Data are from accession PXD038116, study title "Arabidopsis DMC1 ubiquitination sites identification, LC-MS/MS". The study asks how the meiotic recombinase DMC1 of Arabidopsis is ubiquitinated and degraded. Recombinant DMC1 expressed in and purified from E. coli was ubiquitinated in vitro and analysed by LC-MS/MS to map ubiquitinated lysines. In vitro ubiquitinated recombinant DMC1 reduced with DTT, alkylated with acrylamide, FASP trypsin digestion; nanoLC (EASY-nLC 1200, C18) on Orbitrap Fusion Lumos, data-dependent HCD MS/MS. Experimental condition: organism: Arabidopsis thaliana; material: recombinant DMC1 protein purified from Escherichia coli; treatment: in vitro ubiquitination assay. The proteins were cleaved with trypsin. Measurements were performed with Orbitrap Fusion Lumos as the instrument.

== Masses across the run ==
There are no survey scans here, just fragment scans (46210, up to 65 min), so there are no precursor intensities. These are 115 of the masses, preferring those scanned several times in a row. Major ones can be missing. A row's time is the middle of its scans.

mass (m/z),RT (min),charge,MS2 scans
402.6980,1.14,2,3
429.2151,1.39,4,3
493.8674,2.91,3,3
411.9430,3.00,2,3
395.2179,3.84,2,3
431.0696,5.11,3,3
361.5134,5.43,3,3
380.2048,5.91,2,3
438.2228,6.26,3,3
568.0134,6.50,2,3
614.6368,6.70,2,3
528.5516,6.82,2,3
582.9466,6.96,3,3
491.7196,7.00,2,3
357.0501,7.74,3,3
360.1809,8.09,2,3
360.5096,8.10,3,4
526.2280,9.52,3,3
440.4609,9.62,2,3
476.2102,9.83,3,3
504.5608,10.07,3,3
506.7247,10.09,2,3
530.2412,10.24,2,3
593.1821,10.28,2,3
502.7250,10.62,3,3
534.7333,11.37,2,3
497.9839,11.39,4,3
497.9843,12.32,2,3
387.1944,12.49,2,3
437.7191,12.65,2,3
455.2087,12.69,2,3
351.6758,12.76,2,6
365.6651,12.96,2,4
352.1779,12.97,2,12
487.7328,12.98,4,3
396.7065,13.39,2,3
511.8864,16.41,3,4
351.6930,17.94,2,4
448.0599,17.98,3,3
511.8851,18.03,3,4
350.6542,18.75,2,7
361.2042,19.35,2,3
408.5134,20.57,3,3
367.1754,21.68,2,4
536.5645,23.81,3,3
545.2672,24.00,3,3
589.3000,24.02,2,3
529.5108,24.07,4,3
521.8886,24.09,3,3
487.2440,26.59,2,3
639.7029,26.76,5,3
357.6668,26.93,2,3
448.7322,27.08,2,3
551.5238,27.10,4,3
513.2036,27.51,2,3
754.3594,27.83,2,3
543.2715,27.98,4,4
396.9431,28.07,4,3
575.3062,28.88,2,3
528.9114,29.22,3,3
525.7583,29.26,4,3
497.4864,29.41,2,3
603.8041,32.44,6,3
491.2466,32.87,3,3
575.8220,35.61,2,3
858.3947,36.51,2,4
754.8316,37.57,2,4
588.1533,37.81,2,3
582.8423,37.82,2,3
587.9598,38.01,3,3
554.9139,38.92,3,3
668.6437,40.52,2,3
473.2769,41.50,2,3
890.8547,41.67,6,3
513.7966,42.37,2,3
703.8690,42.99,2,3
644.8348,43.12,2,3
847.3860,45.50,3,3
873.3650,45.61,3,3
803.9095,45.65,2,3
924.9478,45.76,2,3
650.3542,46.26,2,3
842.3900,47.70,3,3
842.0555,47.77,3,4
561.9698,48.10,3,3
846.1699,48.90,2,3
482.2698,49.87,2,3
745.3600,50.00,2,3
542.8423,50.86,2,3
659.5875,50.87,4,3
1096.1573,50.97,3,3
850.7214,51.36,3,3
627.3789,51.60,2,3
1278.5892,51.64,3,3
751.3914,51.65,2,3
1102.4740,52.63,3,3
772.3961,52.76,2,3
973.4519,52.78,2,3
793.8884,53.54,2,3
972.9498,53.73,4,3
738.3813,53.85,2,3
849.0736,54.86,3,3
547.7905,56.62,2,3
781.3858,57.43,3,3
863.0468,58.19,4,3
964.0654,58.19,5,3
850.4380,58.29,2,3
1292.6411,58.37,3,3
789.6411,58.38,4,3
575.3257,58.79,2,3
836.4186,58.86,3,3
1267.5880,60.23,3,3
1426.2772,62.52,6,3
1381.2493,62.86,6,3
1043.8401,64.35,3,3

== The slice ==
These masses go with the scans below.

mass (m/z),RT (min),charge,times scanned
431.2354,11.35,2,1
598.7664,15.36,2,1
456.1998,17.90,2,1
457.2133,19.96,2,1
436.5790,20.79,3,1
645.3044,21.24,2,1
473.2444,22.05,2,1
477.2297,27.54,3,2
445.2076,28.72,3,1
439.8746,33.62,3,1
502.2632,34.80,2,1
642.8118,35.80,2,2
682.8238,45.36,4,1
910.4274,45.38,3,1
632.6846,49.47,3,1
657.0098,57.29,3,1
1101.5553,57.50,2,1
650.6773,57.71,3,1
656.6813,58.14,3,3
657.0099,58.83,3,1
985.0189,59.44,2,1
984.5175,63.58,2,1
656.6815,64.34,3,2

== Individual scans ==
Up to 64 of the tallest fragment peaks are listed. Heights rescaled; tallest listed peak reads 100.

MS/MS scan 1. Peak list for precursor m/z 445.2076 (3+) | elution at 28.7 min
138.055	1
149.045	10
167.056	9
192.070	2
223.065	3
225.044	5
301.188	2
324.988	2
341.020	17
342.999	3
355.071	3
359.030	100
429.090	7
Peptide call: AM[+15.9949]LHFC[+71.0371]ENPGK (prob. 60%)
Peak annotations: 301.19 -> y3

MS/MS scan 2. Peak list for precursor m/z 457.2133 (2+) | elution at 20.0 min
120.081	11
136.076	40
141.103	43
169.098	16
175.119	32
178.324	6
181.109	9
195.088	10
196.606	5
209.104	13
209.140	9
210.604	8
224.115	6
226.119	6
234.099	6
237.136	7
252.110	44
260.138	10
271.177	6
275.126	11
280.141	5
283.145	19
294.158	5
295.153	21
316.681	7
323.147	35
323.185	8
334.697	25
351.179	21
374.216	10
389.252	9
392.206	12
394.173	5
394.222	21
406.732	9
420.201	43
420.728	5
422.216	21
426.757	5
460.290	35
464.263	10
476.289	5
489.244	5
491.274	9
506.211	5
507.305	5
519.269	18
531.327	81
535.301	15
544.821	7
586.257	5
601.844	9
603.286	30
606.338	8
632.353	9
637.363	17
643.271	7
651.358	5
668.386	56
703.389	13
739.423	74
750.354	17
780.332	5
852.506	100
Peptide call: YFNDAQR (prob. 85%)
Peak annotations: 120.08 -> imm(F); 136.08 -> imm(Y); 175.12 -> y1; 283.15 -> a2; 374.22 -> y3; 489.24 -> y4; 586.26 -> y5-NH3; 603.29 -> y5; 750.35 -> y6

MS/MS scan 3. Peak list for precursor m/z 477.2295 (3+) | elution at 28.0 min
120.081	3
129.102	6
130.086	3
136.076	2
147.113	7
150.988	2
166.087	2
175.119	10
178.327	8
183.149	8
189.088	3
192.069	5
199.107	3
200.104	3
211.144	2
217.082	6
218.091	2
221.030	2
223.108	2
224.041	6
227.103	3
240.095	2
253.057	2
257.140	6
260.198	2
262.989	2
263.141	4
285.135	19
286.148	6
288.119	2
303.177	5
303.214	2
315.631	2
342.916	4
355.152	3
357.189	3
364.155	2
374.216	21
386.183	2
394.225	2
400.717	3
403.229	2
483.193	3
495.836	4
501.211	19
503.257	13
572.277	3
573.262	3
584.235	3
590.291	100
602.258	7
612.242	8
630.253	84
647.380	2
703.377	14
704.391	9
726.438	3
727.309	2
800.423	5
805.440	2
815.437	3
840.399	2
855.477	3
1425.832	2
Peptide call: HFTDEPISEAQR (prob. 99%)
Peak annotations: 120.08 -> imm(F); 175.12 -> y1; 183.15 -> int(PI-CO); 189.09 -> int(TD-CO); 199.11 -> int(EP-CO); 200.10 -> int(AQ); 211.14 -> int(PI); 217.08 -> int(TD); 227.10 -> int(EP); 257.14 -> a2; 285.14 -> b2; 286.15 -> y2-NH3; 288.12 -> int(SEA); 303.18 -> y2; 315.63 -> b5++; 355.15 -> b6-H2O++; 357.19 -> y3-NH3; 364.16 -> b6++; 374.22 -> y3; 386.18 -> b3; 400.72 -> y7++; 483.19 -> b4-H2O; 501.21 -> b4; 503.26 -> y4; 572.28 -> y5-H2O; 573.26 -> y5-NH3; 590.29 -> y5; 602.26 -> a5; 612.24 -> b5-H2O; 630.25 -> b5; 703.38 -> y6; 727.31 -> b6; 800.42 -> y7; 840.40 -> b7

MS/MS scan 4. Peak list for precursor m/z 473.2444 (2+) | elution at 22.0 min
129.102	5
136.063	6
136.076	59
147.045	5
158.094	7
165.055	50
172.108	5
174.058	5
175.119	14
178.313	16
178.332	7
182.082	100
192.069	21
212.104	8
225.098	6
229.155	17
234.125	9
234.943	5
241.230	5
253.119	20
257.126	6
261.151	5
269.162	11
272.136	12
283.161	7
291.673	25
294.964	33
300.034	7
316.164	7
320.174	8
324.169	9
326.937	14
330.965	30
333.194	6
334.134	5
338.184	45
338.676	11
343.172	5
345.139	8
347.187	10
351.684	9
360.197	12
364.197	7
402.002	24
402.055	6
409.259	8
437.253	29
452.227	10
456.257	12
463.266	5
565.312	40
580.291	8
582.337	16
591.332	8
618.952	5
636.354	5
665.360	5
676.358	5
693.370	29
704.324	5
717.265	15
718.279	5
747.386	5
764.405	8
Peptide call: LSHVQQAY (prob. 95%)
Peak annotations: 136.08 -> imm(Y); 182.08 -> y1; 225.10 -> int(SH); 253.12 -> y2; 257.13 -> int(QQ); 283.16 -> b5++; 320.17 -> b3-H2O; 324.17 -> int(SHV); 338.18 -> b3; 338.68 -> b6-NH3++; 347.19 -> b6++; 409.26 -> a4; 437.25 -> b4; 452.23 -> int(SHVQ); 565.31 -> b5; 693.37 -> b6; 747.39 -> b7-NH3; 764.41 -> b7

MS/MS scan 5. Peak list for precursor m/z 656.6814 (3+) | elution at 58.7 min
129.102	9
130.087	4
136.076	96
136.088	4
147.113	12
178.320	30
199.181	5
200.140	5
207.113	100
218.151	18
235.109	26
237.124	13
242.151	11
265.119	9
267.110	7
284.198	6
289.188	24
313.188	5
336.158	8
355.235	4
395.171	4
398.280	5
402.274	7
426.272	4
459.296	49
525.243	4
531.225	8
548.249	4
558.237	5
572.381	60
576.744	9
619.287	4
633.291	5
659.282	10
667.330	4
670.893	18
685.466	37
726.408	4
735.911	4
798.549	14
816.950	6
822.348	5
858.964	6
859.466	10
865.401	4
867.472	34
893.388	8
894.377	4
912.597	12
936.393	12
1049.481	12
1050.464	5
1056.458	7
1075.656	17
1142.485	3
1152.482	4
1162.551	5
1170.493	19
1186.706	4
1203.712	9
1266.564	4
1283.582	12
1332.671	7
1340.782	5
Peptide call: AYTYEHQYNLLLGLAAK (prob. 99%)
Peak annotations: 129.10 -> y1-H2O; 130.09 -> y1-NH3; 136.08 -> imm(Y); 147.11 -> y1; 200.14 -> y2-H2O; 207.11 -> a2; 218.15 -> y2; 235.11 -> b2; 237.12 -> int(YT-CO); 242.15 -> int(GLA); 265.12 -> int(YT); 267.11 -> int(EH); 284.20 -> int(LLG); 289.19 -> y3; 313.19 -> int(GLAA); 336.16 -> b3; 355.24 -> int(LGLA); 395.17 -> int(EHQ); 402.27 -> y4; 459.30 -> y5; 531.23 -> int(TYEH); 558.24 -> int(YEHQ); 572.38 -> y6; 576.74 -> b9-H2O++; 633.29 -> b10-H2O++; 670.89 -> y12++; 685.47 -> y7; 726.41 -> y13-H2O++; 798.55 -> y8; 816.95 -> y14++; 858.96 -> y15-NH3++; 859.47 -> y15-NH3++ isotope; 867.47 -> y15++; 893.39 -> b7; 912.60 -> y9; 1056.46 -> b8; 1075.66 -> y10; 1152.48 -> b9-H2O; 1170.49 -> b9; 1186.71 -> y11-NH3; 1203.71 -> y11; 1266.56 -> b10-NH3; 1283.58 -> b10; 1340.78 -> y12

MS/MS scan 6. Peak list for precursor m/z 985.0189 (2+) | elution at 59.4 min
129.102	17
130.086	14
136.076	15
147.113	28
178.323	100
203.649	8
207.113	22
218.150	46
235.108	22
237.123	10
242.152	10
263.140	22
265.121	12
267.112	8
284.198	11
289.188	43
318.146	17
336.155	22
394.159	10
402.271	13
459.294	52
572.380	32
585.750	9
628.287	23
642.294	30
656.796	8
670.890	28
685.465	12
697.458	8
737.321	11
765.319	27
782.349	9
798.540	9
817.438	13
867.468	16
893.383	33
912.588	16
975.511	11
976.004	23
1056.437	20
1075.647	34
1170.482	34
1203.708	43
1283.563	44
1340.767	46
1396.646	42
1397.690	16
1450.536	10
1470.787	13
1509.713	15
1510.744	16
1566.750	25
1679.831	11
Peptide call: AYTYEHQYNLLLGLAAK isolated at M+1 (prob. 99%)
Peak annotations: 129.10 -> y1-H2O; 130.09 -> y1-NH3; 136.08 -> imm(Y); 147.11 -> y1; 207.11 -> a2; 218.15 -> y2; 235.11 -> b2; 242.15 -> int(GLA); 284.20 -> int(LLG); 289.19 -> y3; 318.15 -> b3-H2O; 336.16 -> b3; 394.16 -> int(TYE); 402.27 -> y4; 459.29 -> y5; 572.38 -> y6; 585.75 -> b9++; 642.29 -> b10++; 670.89 -> y12++; 685.47 -> y7; 737.32 -> a6; 765.32 -> b6; 798.54 -> y8; 867.47 -> y15++; 893.38 -> b7; 912.59 -> y9; 975.51 -> prec-H2O++; 976.00 -> prec-NH3++; 1056.44 -> b8; 1075.65 -> y10; 1170.48 -> b9; 1203.71 -> y11; 1283.56 -> b10; 1340.77 -> y12; 1396.65 -> b11; 1509.71 -> b12; 1566.75 -> b13; 1679.83 -> b14

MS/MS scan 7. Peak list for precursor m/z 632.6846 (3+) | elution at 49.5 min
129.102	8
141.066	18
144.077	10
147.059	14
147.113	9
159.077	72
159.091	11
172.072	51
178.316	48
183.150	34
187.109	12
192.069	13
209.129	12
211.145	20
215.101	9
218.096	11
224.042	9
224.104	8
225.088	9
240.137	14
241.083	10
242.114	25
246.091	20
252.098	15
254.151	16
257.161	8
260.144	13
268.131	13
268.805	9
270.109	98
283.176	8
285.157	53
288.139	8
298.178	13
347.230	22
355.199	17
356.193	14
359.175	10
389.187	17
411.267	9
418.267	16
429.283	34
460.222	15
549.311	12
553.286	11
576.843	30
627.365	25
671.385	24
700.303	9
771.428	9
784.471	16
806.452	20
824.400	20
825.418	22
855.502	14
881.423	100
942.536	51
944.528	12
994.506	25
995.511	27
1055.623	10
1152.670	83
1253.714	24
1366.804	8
Peptide call: NGLAC[+71.0371]ITPISALNQPGKK (prob. 99%)
Peak annotations: 129.10 -> y1-H2O; 144.08 -> a2; 147.11 -> y1; 172.07 -> b2; 257.16 -> a3; 268.13 -> b3-NH3; 283.18 -> int(PGK); 285.16 -> b3; 298.18 -> int(PIS); 356.19 -> b4; 359.18 -> int(LAC[+71.0371]); 389.19 -> int(C[+71.0371]IT); 429.28 -> y4; 460.22 -> int(AC[+71.0371]IT); 576.84 -> y11++; 627.37 -> y12++; 671.39 -> y6; 784.47 -> y7; 806.45 -> y15++; 824.40 -> b8-NH3; 855.50 -> y8; 942.54 -> y9; 1055.62 -> y10; 1152.67 -> y11; 1253.71 -> y12; 1366.80 -> y13

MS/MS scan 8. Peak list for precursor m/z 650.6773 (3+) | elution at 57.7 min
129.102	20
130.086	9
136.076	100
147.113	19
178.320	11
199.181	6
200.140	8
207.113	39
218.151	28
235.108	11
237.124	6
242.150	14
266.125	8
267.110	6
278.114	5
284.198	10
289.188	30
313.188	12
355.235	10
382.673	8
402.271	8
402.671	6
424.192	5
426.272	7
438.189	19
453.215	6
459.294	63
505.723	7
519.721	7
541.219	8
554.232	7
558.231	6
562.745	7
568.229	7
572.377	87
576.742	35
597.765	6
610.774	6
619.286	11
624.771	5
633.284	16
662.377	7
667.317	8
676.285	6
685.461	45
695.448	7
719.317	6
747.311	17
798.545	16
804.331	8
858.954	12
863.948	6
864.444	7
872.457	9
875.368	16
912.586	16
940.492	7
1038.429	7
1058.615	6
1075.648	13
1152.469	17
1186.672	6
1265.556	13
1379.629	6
Compared with scan 5, this peptide measures about 18.01 Da lighter. The peaks in common include scan 5's y3, y4, y5, y6, y7, y8, y9 and y10. Shifted by that mass: that scan's b7 to 875.37, b8 to 1038.43, b9 to 1152.47, b10 to 1265.56.
Peptide call: AYT[-18.0106]YEHQYNLLLGLAAK (prob. 70%); or AYTYE[-18.0106]HQYNLLLGLAAK (prob. 15%)
Same sequence; the site is what is uncertain.
Peak annotations (first sequence): 129.10 -> y1-H2O; 130.09 -> y1-NH3; 136.08 -> imm(Y); 147.11 -> y1; 200.14 -> y2-H2O; 207.11 -> a2; 218.15 -> y2; 235.11 -> b2; 242.15 -> int(GLA); 266.13 -> int(HQ); 267.11 -> int(EH); 278.11 -> int(YN); 284.20 -> int(LLG); 289.19 -> y3; 313.19 -> int(GLAA); 355.24 -> int(LGLA); 402.27 -> y4; 438.19 -> b7++; 459.29 -> y5; 519.72 -> b8++; 558.23 -> int(YEHQ); 568.23 -> b9-NH3++; 572.38 -> y6; 576.74 -> b9++; 624.77 -> b10-NH3++; 633.28 -> b10++; 662.38 -> y12-NH3++; 685.46 -> y7; 719.32 -> a6; 747.31 -> b6; 798.55 -> y8; 875.37 -> b7; 912.59 -> y9; 1038.43 -> b8; 1058.62 -> y10-NH3; 1075.65 -> y10; 1152.47 -> b9; 1265.56 -> b10

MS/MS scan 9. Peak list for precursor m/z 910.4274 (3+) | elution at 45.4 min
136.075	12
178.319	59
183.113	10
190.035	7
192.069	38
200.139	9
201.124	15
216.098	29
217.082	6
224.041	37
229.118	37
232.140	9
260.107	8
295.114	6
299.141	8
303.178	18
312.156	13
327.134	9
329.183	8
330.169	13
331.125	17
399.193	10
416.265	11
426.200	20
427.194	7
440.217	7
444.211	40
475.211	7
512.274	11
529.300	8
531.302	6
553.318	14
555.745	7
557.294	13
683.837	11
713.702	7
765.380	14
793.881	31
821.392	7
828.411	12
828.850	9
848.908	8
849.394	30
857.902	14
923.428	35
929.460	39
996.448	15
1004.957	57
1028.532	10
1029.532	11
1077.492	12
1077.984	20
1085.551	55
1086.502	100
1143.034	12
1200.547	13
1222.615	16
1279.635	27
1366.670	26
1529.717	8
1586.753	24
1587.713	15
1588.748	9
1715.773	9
Peptide call: LDTNIYYMQGYSGHGVTC[+71.0371]THLAGR isolated at M+1 (prob. 99%)
Peak annotations: 136.08 -> imm(Y); 201.12 -> a2; 216.10 -> int(TN); 217.08 -> int(DT); 229.12 -> b2; 232.14 -> y2; 260.11 -> int(MQ); 295.11 -> int(YM); 299.14 -> int(YY-CO); 303.18 -> y3; 312.16 -> b3-H2O; 327.13 -> int(YY); 329.18 -> int(TNI); 330.17 -> b3; 331.13 -> int(DTN); 416.27 -> y4; 426.20 -> b4-H2O; 440.22 -> int(IYY); 444.21 -> b4; 529.30 -> a5; 553.32 -> y5; 557.29 -> b5; 683.84 -> y13++; 765.38 -> y14++; 793.88 -> y15++; 828.41 -> y7; 848.91 -> y16-H2O++; 849.39 -> y16-NH3++; 857.90 -> y16++; 923.43 -> y17++; 929.46 -> y8; 996.45 -> b8-H2O; 1004.96 -> y18++; 1028.53 -> y9; 1029.53 -> y9 isotope; 1077.49 -> y19-H2O++; 1077.98 -> y19-NH3++; 1085.55 -> y10; 1086.50 -> y19++; 1143.03 -> y20++; 1222.62 -> y11; 1279.64 -> y12; 1366.67 -> y13; 1529.72 -> y14; 1586.75 -> y15

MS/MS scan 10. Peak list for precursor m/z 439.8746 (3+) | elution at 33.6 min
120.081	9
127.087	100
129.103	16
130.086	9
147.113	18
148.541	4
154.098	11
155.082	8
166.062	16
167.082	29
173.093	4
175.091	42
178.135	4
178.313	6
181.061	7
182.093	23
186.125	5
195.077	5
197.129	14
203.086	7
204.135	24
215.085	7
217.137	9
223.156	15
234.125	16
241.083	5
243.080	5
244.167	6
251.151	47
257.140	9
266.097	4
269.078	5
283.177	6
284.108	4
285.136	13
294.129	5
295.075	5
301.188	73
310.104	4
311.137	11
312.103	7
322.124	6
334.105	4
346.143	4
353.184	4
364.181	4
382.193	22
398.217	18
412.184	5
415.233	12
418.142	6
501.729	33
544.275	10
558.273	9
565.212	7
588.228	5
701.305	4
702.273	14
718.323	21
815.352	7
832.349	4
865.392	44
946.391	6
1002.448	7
Peptide call: AMLHFC[+71.0371]ENPGK (prob. 99%)
Peak annotations: 120.08 -> imm(F); 129.10 -> y1-H2O; 130.09 -> y1-NH3; 147.11 -> y1; 175.09 -> a2; 186.13 -> y2-H2O; 203.09 -> b2; 204.14 -> y2; 283.18 -> y3-H2O; 301.19 -> y3; 382.19 -> int(MLH); 398.22 -> int(LHF); 415.23 -> y4; 418.14 -> int(C[+71.0371]EN); 501.73 -> y8++; 544.28 -> y5; 558.27 -> y9++; 565.21 -> int(FC[+71.0371]EN); 588.23 -> int(HFC[+71.0371]E); 718.32 -> y6; 865.39 -> y7; 1002.45 -> y8

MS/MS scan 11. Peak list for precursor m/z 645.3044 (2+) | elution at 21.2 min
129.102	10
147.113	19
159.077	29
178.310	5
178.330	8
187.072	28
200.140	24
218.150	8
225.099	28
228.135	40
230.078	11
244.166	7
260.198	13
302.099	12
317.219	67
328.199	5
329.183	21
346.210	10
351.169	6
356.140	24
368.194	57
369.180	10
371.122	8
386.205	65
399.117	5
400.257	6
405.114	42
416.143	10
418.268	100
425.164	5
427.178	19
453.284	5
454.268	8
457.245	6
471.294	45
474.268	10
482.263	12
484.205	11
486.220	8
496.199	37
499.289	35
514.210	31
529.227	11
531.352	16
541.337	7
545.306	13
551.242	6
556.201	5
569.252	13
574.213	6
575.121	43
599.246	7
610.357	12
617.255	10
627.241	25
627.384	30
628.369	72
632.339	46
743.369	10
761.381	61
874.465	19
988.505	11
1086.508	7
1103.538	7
Peptide call: DADNLESAQQAK (prob. 99%)
Peak annotations: 129.10 -> y1-H2O; 147.11 -> y1; 159.08 -> a2; 187.07 -> b2; 200.14 -> y2-H2O; 218.15 -> y2; 302.10 -> b3; 328.20 -> y3-H2O; 329.18 -> y3-NH3; 346.21 -> y3; 399.12 -> b4-NH3; 416.14 -> b4; 457.25 -> y4-NH3; 474.27 -> y4; 529.23 -> b5; 545.31 -> y5; 632.34 -> y6; 743.37 -> y7-H2O; 761.38 -> y7; 874.47 -> y8; 988.51 -> y9; 1086.51 -> y10-NH3; 1103.54 -> y10

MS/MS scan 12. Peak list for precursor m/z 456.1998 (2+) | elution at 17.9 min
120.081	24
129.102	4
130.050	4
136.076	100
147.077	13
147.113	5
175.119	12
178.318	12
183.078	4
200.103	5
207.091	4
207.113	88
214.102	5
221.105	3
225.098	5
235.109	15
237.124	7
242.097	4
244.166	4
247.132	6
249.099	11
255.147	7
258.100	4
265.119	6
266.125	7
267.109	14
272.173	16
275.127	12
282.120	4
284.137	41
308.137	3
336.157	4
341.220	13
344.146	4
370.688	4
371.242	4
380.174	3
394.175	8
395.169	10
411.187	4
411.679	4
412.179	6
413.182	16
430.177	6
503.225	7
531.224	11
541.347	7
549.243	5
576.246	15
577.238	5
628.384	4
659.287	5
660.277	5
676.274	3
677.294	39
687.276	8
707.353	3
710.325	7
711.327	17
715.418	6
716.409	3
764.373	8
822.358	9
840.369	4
Relative to scan 5, this peptide measures about 1056.64 Da lighter. Shared peaks include scan 5's b2 and b3. Shifted by that mass: that scan's y11 to 147.08 (y1 here), y12 to 284.14 (y2 here).
Peptide call: AYTYEHQ (prob. 99%)
Peak annotations: 130.05 -> y1-NH3; 136.08 -> imm(Y); 147.08 -> y1; 207.11 -> a2; 235.11 -> b2; 237.12 -> int(YT-CO); 265.12 -> int(YT); 266.13 -> y2-H2O; 267.11 -> y2-NH3; 284.14 -> y2; 336.16 -> b3; 395.17 -> y3-H2O; 411.68 -> y6-H2O++; 413.18 -> y3; 430.18 -> int(YEH); 531.22 -> int(TYEH); 576.25 -> y4; 659.29 -> y5-H2O; 677.29 -> y5

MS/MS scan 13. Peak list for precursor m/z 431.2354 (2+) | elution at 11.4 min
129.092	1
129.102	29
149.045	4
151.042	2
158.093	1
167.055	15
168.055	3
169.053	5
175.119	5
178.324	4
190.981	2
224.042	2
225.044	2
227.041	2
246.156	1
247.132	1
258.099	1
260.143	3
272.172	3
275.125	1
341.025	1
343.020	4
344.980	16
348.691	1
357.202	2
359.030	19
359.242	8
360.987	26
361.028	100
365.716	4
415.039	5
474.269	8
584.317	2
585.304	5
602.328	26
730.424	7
Peptide call: MKQDLAR (prob. 99%)
Peak annotations: 158.09 -> y1-NH3; 175.12 -> y1; 246.16 -> y2; 260.14 -> b2; 357.20 -> y6-NH3++; 359.24 -> y3; 365.72 -> y6++; 474.27 -> y4; 584.32 -> y5-H2O; 585.30 -> y5-NH3; 602.33 -> y5; 730.42 -> y6

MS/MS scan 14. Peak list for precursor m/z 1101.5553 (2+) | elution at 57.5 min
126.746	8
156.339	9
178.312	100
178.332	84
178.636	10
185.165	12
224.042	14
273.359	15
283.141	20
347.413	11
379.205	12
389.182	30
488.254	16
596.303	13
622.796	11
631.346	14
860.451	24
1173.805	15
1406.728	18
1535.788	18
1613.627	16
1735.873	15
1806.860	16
Peptide call: APNLAEAEASFQITQGGIADAK (prob. 90%)
Peak annotations: 283.14 -> b3; 379.21 -> b4-NH3; 596.30 -> b6; 631.35 -> y7; 860.45 -> y9; 1406.73 -> y14; 1535.79 -> y15; 1735.87 -> y17; 1806.86 -> y18

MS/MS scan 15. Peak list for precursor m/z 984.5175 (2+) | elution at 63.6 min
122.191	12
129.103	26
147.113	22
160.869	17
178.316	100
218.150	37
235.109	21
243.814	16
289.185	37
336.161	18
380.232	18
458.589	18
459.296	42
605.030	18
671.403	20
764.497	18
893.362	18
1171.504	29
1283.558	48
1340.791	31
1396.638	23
The same neutral mass as scan 5, in a different charge state, but 5 min later. Recurring here: that scan's b2, b3, b10, y1, y2, y3, y5 and y12.
Peptide call: AYTYEHQYNLLLGLAAK (prob. 99%)
Peak annotations: 129.10 -> y1-H2O; 147.11 -> y1; 218.15 -> y2; 235.11 -> b2; 289.19 -> y3; 336.16 -> b3; 459.30 -> y5; 893.36 -> b7; 1283.56 -> b10; 1340.79 -> y12; 1396.64 -> b11

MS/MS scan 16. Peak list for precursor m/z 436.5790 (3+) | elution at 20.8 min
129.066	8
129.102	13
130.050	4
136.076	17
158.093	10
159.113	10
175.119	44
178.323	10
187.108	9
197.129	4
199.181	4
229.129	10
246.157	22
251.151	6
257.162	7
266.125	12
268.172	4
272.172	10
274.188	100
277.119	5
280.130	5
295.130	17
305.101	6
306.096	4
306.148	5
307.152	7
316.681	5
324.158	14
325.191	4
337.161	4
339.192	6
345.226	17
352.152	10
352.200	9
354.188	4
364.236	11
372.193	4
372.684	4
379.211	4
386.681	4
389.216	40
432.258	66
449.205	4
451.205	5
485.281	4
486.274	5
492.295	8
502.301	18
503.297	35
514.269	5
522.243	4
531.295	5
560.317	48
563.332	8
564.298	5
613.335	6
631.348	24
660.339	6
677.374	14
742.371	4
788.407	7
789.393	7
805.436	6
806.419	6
Peptide call: LLHQANAGASVAR (prob. 99%)
Peak annotations: 129.07 -> int(AG); 158.09 -> y1-NH3; 159.11 -> int(SV-CO); 175.12 -> y1; 187.11 -> int(SV); 199.18 -> a2; 229.13 -> y2-NH3; 246.16 -> y2; 251.15 -> int(LH); 266.13 -> int(HQ); 337.16 -> int(HQA); 339.19 -> b6++; 345.23 -> y3; 364.24 -> b3; 379.21 -> int(LHQ); 432.26 -> y4; 451.21 -> int(HQAN); 485.28 -> y5-H2O; 492.30 -> b4; 503.30 -> y5; 560.32 -> y6; 563.33 -> b5; 677.37 -> b6; 788.41 -> b8-NH3; 805.44 -> b8

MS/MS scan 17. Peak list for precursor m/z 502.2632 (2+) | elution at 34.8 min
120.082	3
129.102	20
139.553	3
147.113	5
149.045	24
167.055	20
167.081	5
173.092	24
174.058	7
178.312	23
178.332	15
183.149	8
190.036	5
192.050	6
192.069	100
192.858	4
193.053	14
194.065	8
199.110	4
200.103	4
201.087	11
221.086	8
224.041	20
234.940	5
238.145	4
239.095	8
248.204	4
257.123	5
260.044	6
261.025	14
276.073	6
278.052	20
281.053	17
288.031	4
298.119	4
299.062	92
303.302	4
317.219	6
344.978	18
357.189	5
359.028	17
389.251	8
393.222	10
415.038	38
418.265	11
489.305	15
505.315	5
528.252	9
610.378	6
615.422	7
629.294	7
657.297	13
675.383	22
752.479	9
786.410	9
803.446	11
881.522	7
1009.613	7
Peptide call: AEQWATGLK (prob. 90%)
Peak annotations: 129.10 -> y1-H2O; 147.11 -> y1; 173.09 -> a2; 201.09 -> b2; 317.22 -> y3; 393.22 -> y7-H2O++; 418.27 -> y4; 489.31 -> y5; 675.38 -> y6; 786.41 -> y7-NH3; 803.45 -> y7

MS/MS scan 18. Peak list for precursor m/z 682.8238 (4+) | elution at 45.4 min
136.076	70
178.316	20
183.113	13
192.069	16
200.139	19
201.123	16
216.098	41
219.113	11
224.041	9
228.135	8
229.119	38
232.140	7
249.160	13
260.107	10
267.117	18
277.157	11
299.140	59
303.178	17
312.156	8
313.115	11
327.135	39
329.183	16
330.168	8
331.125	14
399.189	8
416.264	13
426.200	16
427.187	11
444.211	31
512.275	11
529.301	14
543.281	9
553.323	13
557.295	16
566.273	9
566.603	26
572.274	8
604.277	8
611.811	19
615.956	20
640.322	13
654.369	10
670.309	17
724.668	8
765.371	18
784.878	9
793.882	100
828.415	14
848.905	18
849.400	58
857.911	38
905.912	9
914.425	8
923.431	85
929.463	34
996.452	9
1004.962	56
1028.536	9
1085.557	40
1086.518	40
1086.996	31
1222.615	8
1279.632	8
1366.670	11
Peptide call: LDTNIYYMQGYSGHGVTC[+71.0371]THLAGR (prob. 99%)
Peak annotations: 136.08 -> imm(Y); 200.14 -> int(NI-CO); 201.12 -> a2; 216.10 -> int(TN); 228.14 -> int(NI); 229.12 -> b2; 232.14 -> y2; 249.16 -> int(IY-CO); 260.11 -> int(MQ); 277.16 -> int(IY); 299.14 -> int(YY-CO); 303.18 -> y3; 312.16 -> b3-H2O; 313.12 -> int(DTN-H2O); 327.14 -> int(YY); 329.18 -> int(TNI); 330.17 -> b3; 331.13 -> int(DTN); 416.26 -> y4; 426.20 -> b4-H2O; 427.19 -> b4-NH3; 444.21 -> b4; 529.30 -> a5; 543.28 -> y10++; 553.32 -> y5; 557.30 -> b5; 572.27 -> y16+++; 611.81 -> y11++; 615.96 -> y17+++; 640.32 -> y12++; 654.37 -> y6; 670.31 -> y18+++; 724.67 -> y19+++; 765.37 -> y14++; 784.88 -> y15-H2O++; 793.88 -> y15++; 828.42 -> y7; 848.91 -> y16-H2O++; 849.40 -> y16-NH3++; 857.91 -> y16++; 914.43 -> y17-H2O++; 923.43 -> y17++; 929.46 -> y8; 996.45 -> b8-H2O; 1004.96 -> y18++; 1028.54 -> y9; 1085.56 -> y10; 1222.62 -> y11; 1279.63 -> y12; 1366.67 -> y13

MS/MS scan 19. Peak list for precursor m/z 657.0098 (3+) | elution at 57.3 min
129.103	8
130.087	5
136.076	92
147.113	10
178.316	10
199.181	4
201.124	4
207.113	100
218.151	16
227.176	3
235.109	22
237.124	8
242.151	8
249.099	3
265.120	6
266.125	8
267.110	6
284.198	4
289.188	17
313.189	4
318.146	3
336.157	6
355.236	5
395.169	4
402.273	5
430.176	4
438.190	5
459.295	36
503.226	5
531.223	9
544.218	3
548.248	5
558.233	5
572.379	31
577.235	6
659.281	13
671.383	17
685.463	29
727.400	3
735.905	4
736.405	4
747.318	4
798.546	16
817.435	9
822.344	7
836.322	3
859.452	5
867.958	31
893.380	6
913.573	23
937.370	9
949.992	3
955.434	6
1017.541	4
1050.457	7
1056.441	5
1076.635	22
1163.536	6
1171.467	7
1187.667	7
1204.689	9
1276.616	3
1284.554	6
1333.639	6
Relative to scan 5, this peptide measures about 0.99 Da heavier. Shared peaks include that scan's y1, y2, y3, y4, y5, y6, y7 and y8. Shifted by that mass: that scan's b9 to 1171.47, b10 to 1284.55, y9 to 913.57, y10 to 1076.64, y11 to 1204.69.
Peptide call: AYTYEHQYN[+0.9840]LLLGLAAK (prob. 99%)
Peak annotations: 129.10 -> y1-H2O; 130.09 -> y1-NH3; 136.08 -> imm(Y); 147.11 -> y1; 199.18 -> int(LL-CO); 201.12 -> y2-NH3; 207.11 -> a2; 218.15 -> y2; 227.18 -> int(LL); 235.11 -> b2; 237.12 -> int(YT-CO); 242.15 -> int(GLA); 249.10 -> int(EH-H2O); 265.12 -> int(YT); 266.13 -> int(HQ); 267.11 -> int(EH); 284.20 -> int(LLG); 289.19 -> y3; 313.19 -> int(GLAA); 318.15 -> b3-H2O; 336.16 -> b3; 355.24 -> int(LGLA); 395.17 -> int(EHQ); 402.27 -> y4; 430.18 -> int(YEH); 438.19 -> b7-H2O++; 459.30 -> y5; 531.22 -> int(TYEH); 544.22 -> int(HQYN[+0.9840]); 558.23 -> int(YEHQ); 572.38 -> y6; 577.24 -> b9-H2O++; 671.38 -> y12++; 685.46 -> y7; 735.91 -> y13++; 736.41 -> y13++ isotope; 747.32 -> b6-H2O; 798.55 -> y8; 817.44 -> y14++; 859.45 -> y15-NH3++; 867.96 -> y15++; 893.38 -> b7; 913.57 -> y9; 1056.44 -> b8; 1076.64 -> y10; 1171.47 -> b9; 1187.67 -> y11-NH3; 1204.69 -> y11; 1284.55 -> b10

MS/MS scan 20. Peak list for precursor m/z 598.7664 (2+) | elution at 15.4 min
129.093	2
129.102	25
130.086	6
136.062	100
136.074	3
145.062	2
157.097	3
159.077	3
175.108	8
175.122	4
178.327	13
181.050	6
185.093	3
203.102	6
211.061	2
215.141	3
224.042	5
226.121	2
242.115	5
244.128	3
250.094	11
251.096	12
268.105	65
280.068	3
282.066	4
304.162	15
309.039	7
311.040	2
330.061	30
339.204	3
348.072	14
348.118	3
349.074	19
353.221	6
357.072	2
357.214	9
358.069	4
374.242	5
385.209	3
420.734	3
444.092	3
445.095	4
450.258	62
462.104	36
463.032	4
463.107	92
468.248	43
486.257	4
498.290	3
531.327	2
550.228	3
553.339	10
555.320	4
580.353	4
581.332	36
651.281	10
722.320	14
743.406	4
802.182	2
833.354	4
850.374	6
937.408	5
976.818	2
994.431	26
Peptide call: TTGSQATMDER (prob. 90%)
Peak annotations: 175.11 -> a2; 175.12 -> y1; 185.09 -> b2-H2O; 203.10 -> b2; 242.12 -> b3-H2O; 304.16 -> y2; 550.23 -> y4; 651.28 -> y5; 722.32 -> y6; 833.35 -> y7-NH3; 850.37 -> y7; 937.41 -> y8; 994.43 -> y9

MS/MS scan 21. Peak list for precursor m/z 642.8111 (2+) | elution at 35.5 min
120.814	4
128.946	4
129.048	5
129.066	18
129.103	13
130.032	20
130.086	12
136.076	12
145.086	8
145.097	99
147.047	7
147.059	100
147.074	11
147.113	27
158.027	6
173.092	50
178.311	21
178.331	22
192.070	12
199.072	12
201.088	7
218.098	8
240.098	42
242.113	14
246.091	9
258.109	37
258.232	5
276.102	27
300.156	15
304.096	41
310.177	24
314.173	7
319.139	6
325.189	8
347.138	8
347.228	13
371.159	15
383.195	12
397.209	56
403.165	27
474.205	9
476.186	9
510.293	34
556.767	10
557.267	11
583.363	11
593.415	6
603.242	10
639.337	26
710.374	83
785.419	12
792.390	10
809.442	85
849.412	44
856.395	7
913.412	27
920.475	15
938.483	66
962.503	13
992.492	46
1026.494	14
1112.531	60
Peptide call: TAC[+71.0371]EVAEISYK (prob. 99%)
Peak annotations: 129.10 -> y1-H2O; 130.09 -> y1-NH3; 136.08 -> imm(Y); 145.10 -> a2; 147.11 -> y1; 173.09 -> b2; 201.09 -> int(AE); 218.10 -> int(AC[+71.0371]-CO); 246.09 -> int(AC[+71.0371]); 276.10 -> int(C[+71.0371]E-CO); 300.16 -> int(EVA); 304.10 -> int(C[+71.0371]E); 310.18 -> y2; 314.17 -> int(AEI); 347.14 -> b3; 397.21 -> y3; 403.17 -> int(C[+71.0371]EV); 474.21 -> int(AC[+71.0371]EV); 476.19 -> b4; 510.29 -> y4; 556.77 -> y9++; 557.27 -> y9++ isotope; 639.34 -> y5; 710.37 -> y6; 809.44 -> y7; 920.48 -> y8-H2O; 938.48 -> y8; 1112.53 -> y9

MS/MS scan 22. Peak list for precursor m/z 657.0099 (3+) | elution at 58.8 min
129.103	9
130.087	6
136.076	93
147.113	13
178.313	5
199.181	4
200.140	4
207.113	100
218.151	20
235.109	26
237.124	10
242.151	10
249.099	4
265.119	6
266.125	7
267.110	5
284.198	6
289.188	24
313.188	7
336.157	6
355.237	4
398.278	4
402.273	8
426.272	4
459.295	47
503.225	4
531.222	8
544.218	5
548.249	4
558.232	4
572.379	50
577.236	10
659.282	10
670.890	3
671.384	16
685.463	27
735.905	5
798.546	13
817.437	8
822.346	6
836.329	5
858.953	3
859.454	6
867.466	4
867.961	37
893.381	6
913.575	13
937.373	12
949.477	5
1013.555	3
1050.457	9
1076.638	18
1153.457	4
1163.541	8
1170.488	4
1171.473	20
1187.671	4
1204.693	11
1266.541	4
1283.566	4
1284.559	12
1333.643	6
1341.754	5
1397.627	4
The same precursor as scan 19, but 2 min later. Recurring here: that scan's y8, y9, y10, y11, y12++, y13++, y14++ and y15++.
Peptide call: AYTYEHQYN[+0.9840]LLLGLAAK (prob. 99%)
Peak annotations: 129.10 -> y1-H2O; 130.09 -> y1-NH3; 136.08 -> imm(Y); 147.11 -> y1; 200.14 -> y2-H2O; 207.11 -> a2; 218.15 -> y2; 235.11 -> b2; 237.12 -> int(YT-CO); 242.15 -> int(GLA); 249.10 -> int(EH-H2O); 265.12 -> int(YT); 266.13 -> int(HQ); 267.11 -> int(EH); 284.20 -> int(LLG); 289.19 -> y3; 313.19 -> int(GLAA); 336.16 -> b3; 355.24 -> int(LGLA); 402.27 -> y4; 459.30 -> y5; 531.22 -> int(TYEH); 544.22 -> int(HQYN[+0.9840]); 558.23 -> int(YEHQ); 572.38 -> y6; 577.24 -> b9-H2O++; 671.38 -> y12++; 685.46 -> y7; 735.91 -> y13++; 798.55 -> y8; 817.44 -> y14++; 858.95 -> y15-H2O++; 859.45 -> y15-NH3++; 867.96 -> y15++; 893.38 -> b7; 913.58 -> y9; 1076.64 -> y10; 1153.46 -> b9-H2O; 1171.47 -> b9; 1187.67 -> y11-NH3; 1204.69 -> y11; 1266.54 -> b10-H2O; 1284.56 -> b10; 1341.75 -> y12

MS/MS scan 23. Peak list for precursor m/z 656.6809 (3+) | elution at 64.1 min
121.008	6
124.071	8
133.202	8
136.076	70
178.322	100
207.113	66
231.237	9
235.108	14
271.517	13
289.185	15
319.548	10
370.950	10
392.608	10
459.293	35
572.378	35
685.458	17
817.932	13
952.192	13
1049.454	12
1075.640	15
Same neutral mass as scan 15, at another charge. Shared peaks include that scan's b2, y3 and y5.
Peptide call: AYTYEHQYNLLLGLAAK (prob. 90%)
Peak annotations: 136.08 -> imm(Y); 207.11 -> a2; 235.11 -> b2; 289.19 -> y3; 459.29 -> y5; 572.38 -> y6; 685.46 -> y7; 1075.64 -> y10

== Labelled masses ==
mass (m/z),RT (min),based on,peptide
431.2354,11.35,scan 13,MKQDLAR
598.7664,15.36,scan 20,TTGSQATMDER
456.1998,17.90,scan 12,AYTYEHQ
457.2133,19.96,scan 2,YFNDAQR
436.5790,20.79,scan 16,LLHQANAGASVAR
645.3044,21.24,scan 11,DADNLESAQQAK
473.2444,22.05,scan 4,LSHVQQAY
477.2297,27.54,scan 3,HFTDEPISEAQR
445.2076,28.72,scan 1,AM[+15.9949]LHFC[+71.0371]ENPGK (uncertain)
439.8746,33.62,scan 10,AMLHFC[+71.0371]ENPGK
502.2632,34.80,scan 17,AEQWATGLK
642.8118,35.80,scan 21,TAC[+71.0371]EVAEISYK
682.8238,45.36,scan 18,LDTNIYYMQGYSGHGVTC[+71.0371]THLAGR
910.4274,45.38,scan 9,LDTNIYYMQGYSGHGVTC[+71.0371]THLAGR isolated at M+1
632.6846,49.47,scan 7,NGLAC[+71.0371]ITPISALNQPGKK
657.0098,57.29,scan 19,AYTYEHQYN[+0.9840]LLLGLAAK
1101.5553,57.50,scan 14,APNLAEAEASFQITQGGIADAK
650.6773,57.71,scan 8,AYT[-18.0106]YEHQYNLLLGLAAK (site uncertain)
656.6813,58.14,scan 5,AYTYEHQYNLLLGLAAK
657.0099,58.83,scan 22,AYTYEHQYN[+0.9840]LLLGLAAK
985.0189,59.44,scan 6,AYTYEHQYNLLLGLAAK isolated at M+1
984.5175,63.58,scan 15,AYTYEHQYNLLLGLAAK
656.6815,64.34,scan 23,AYTYEHQYNLLLGLAAK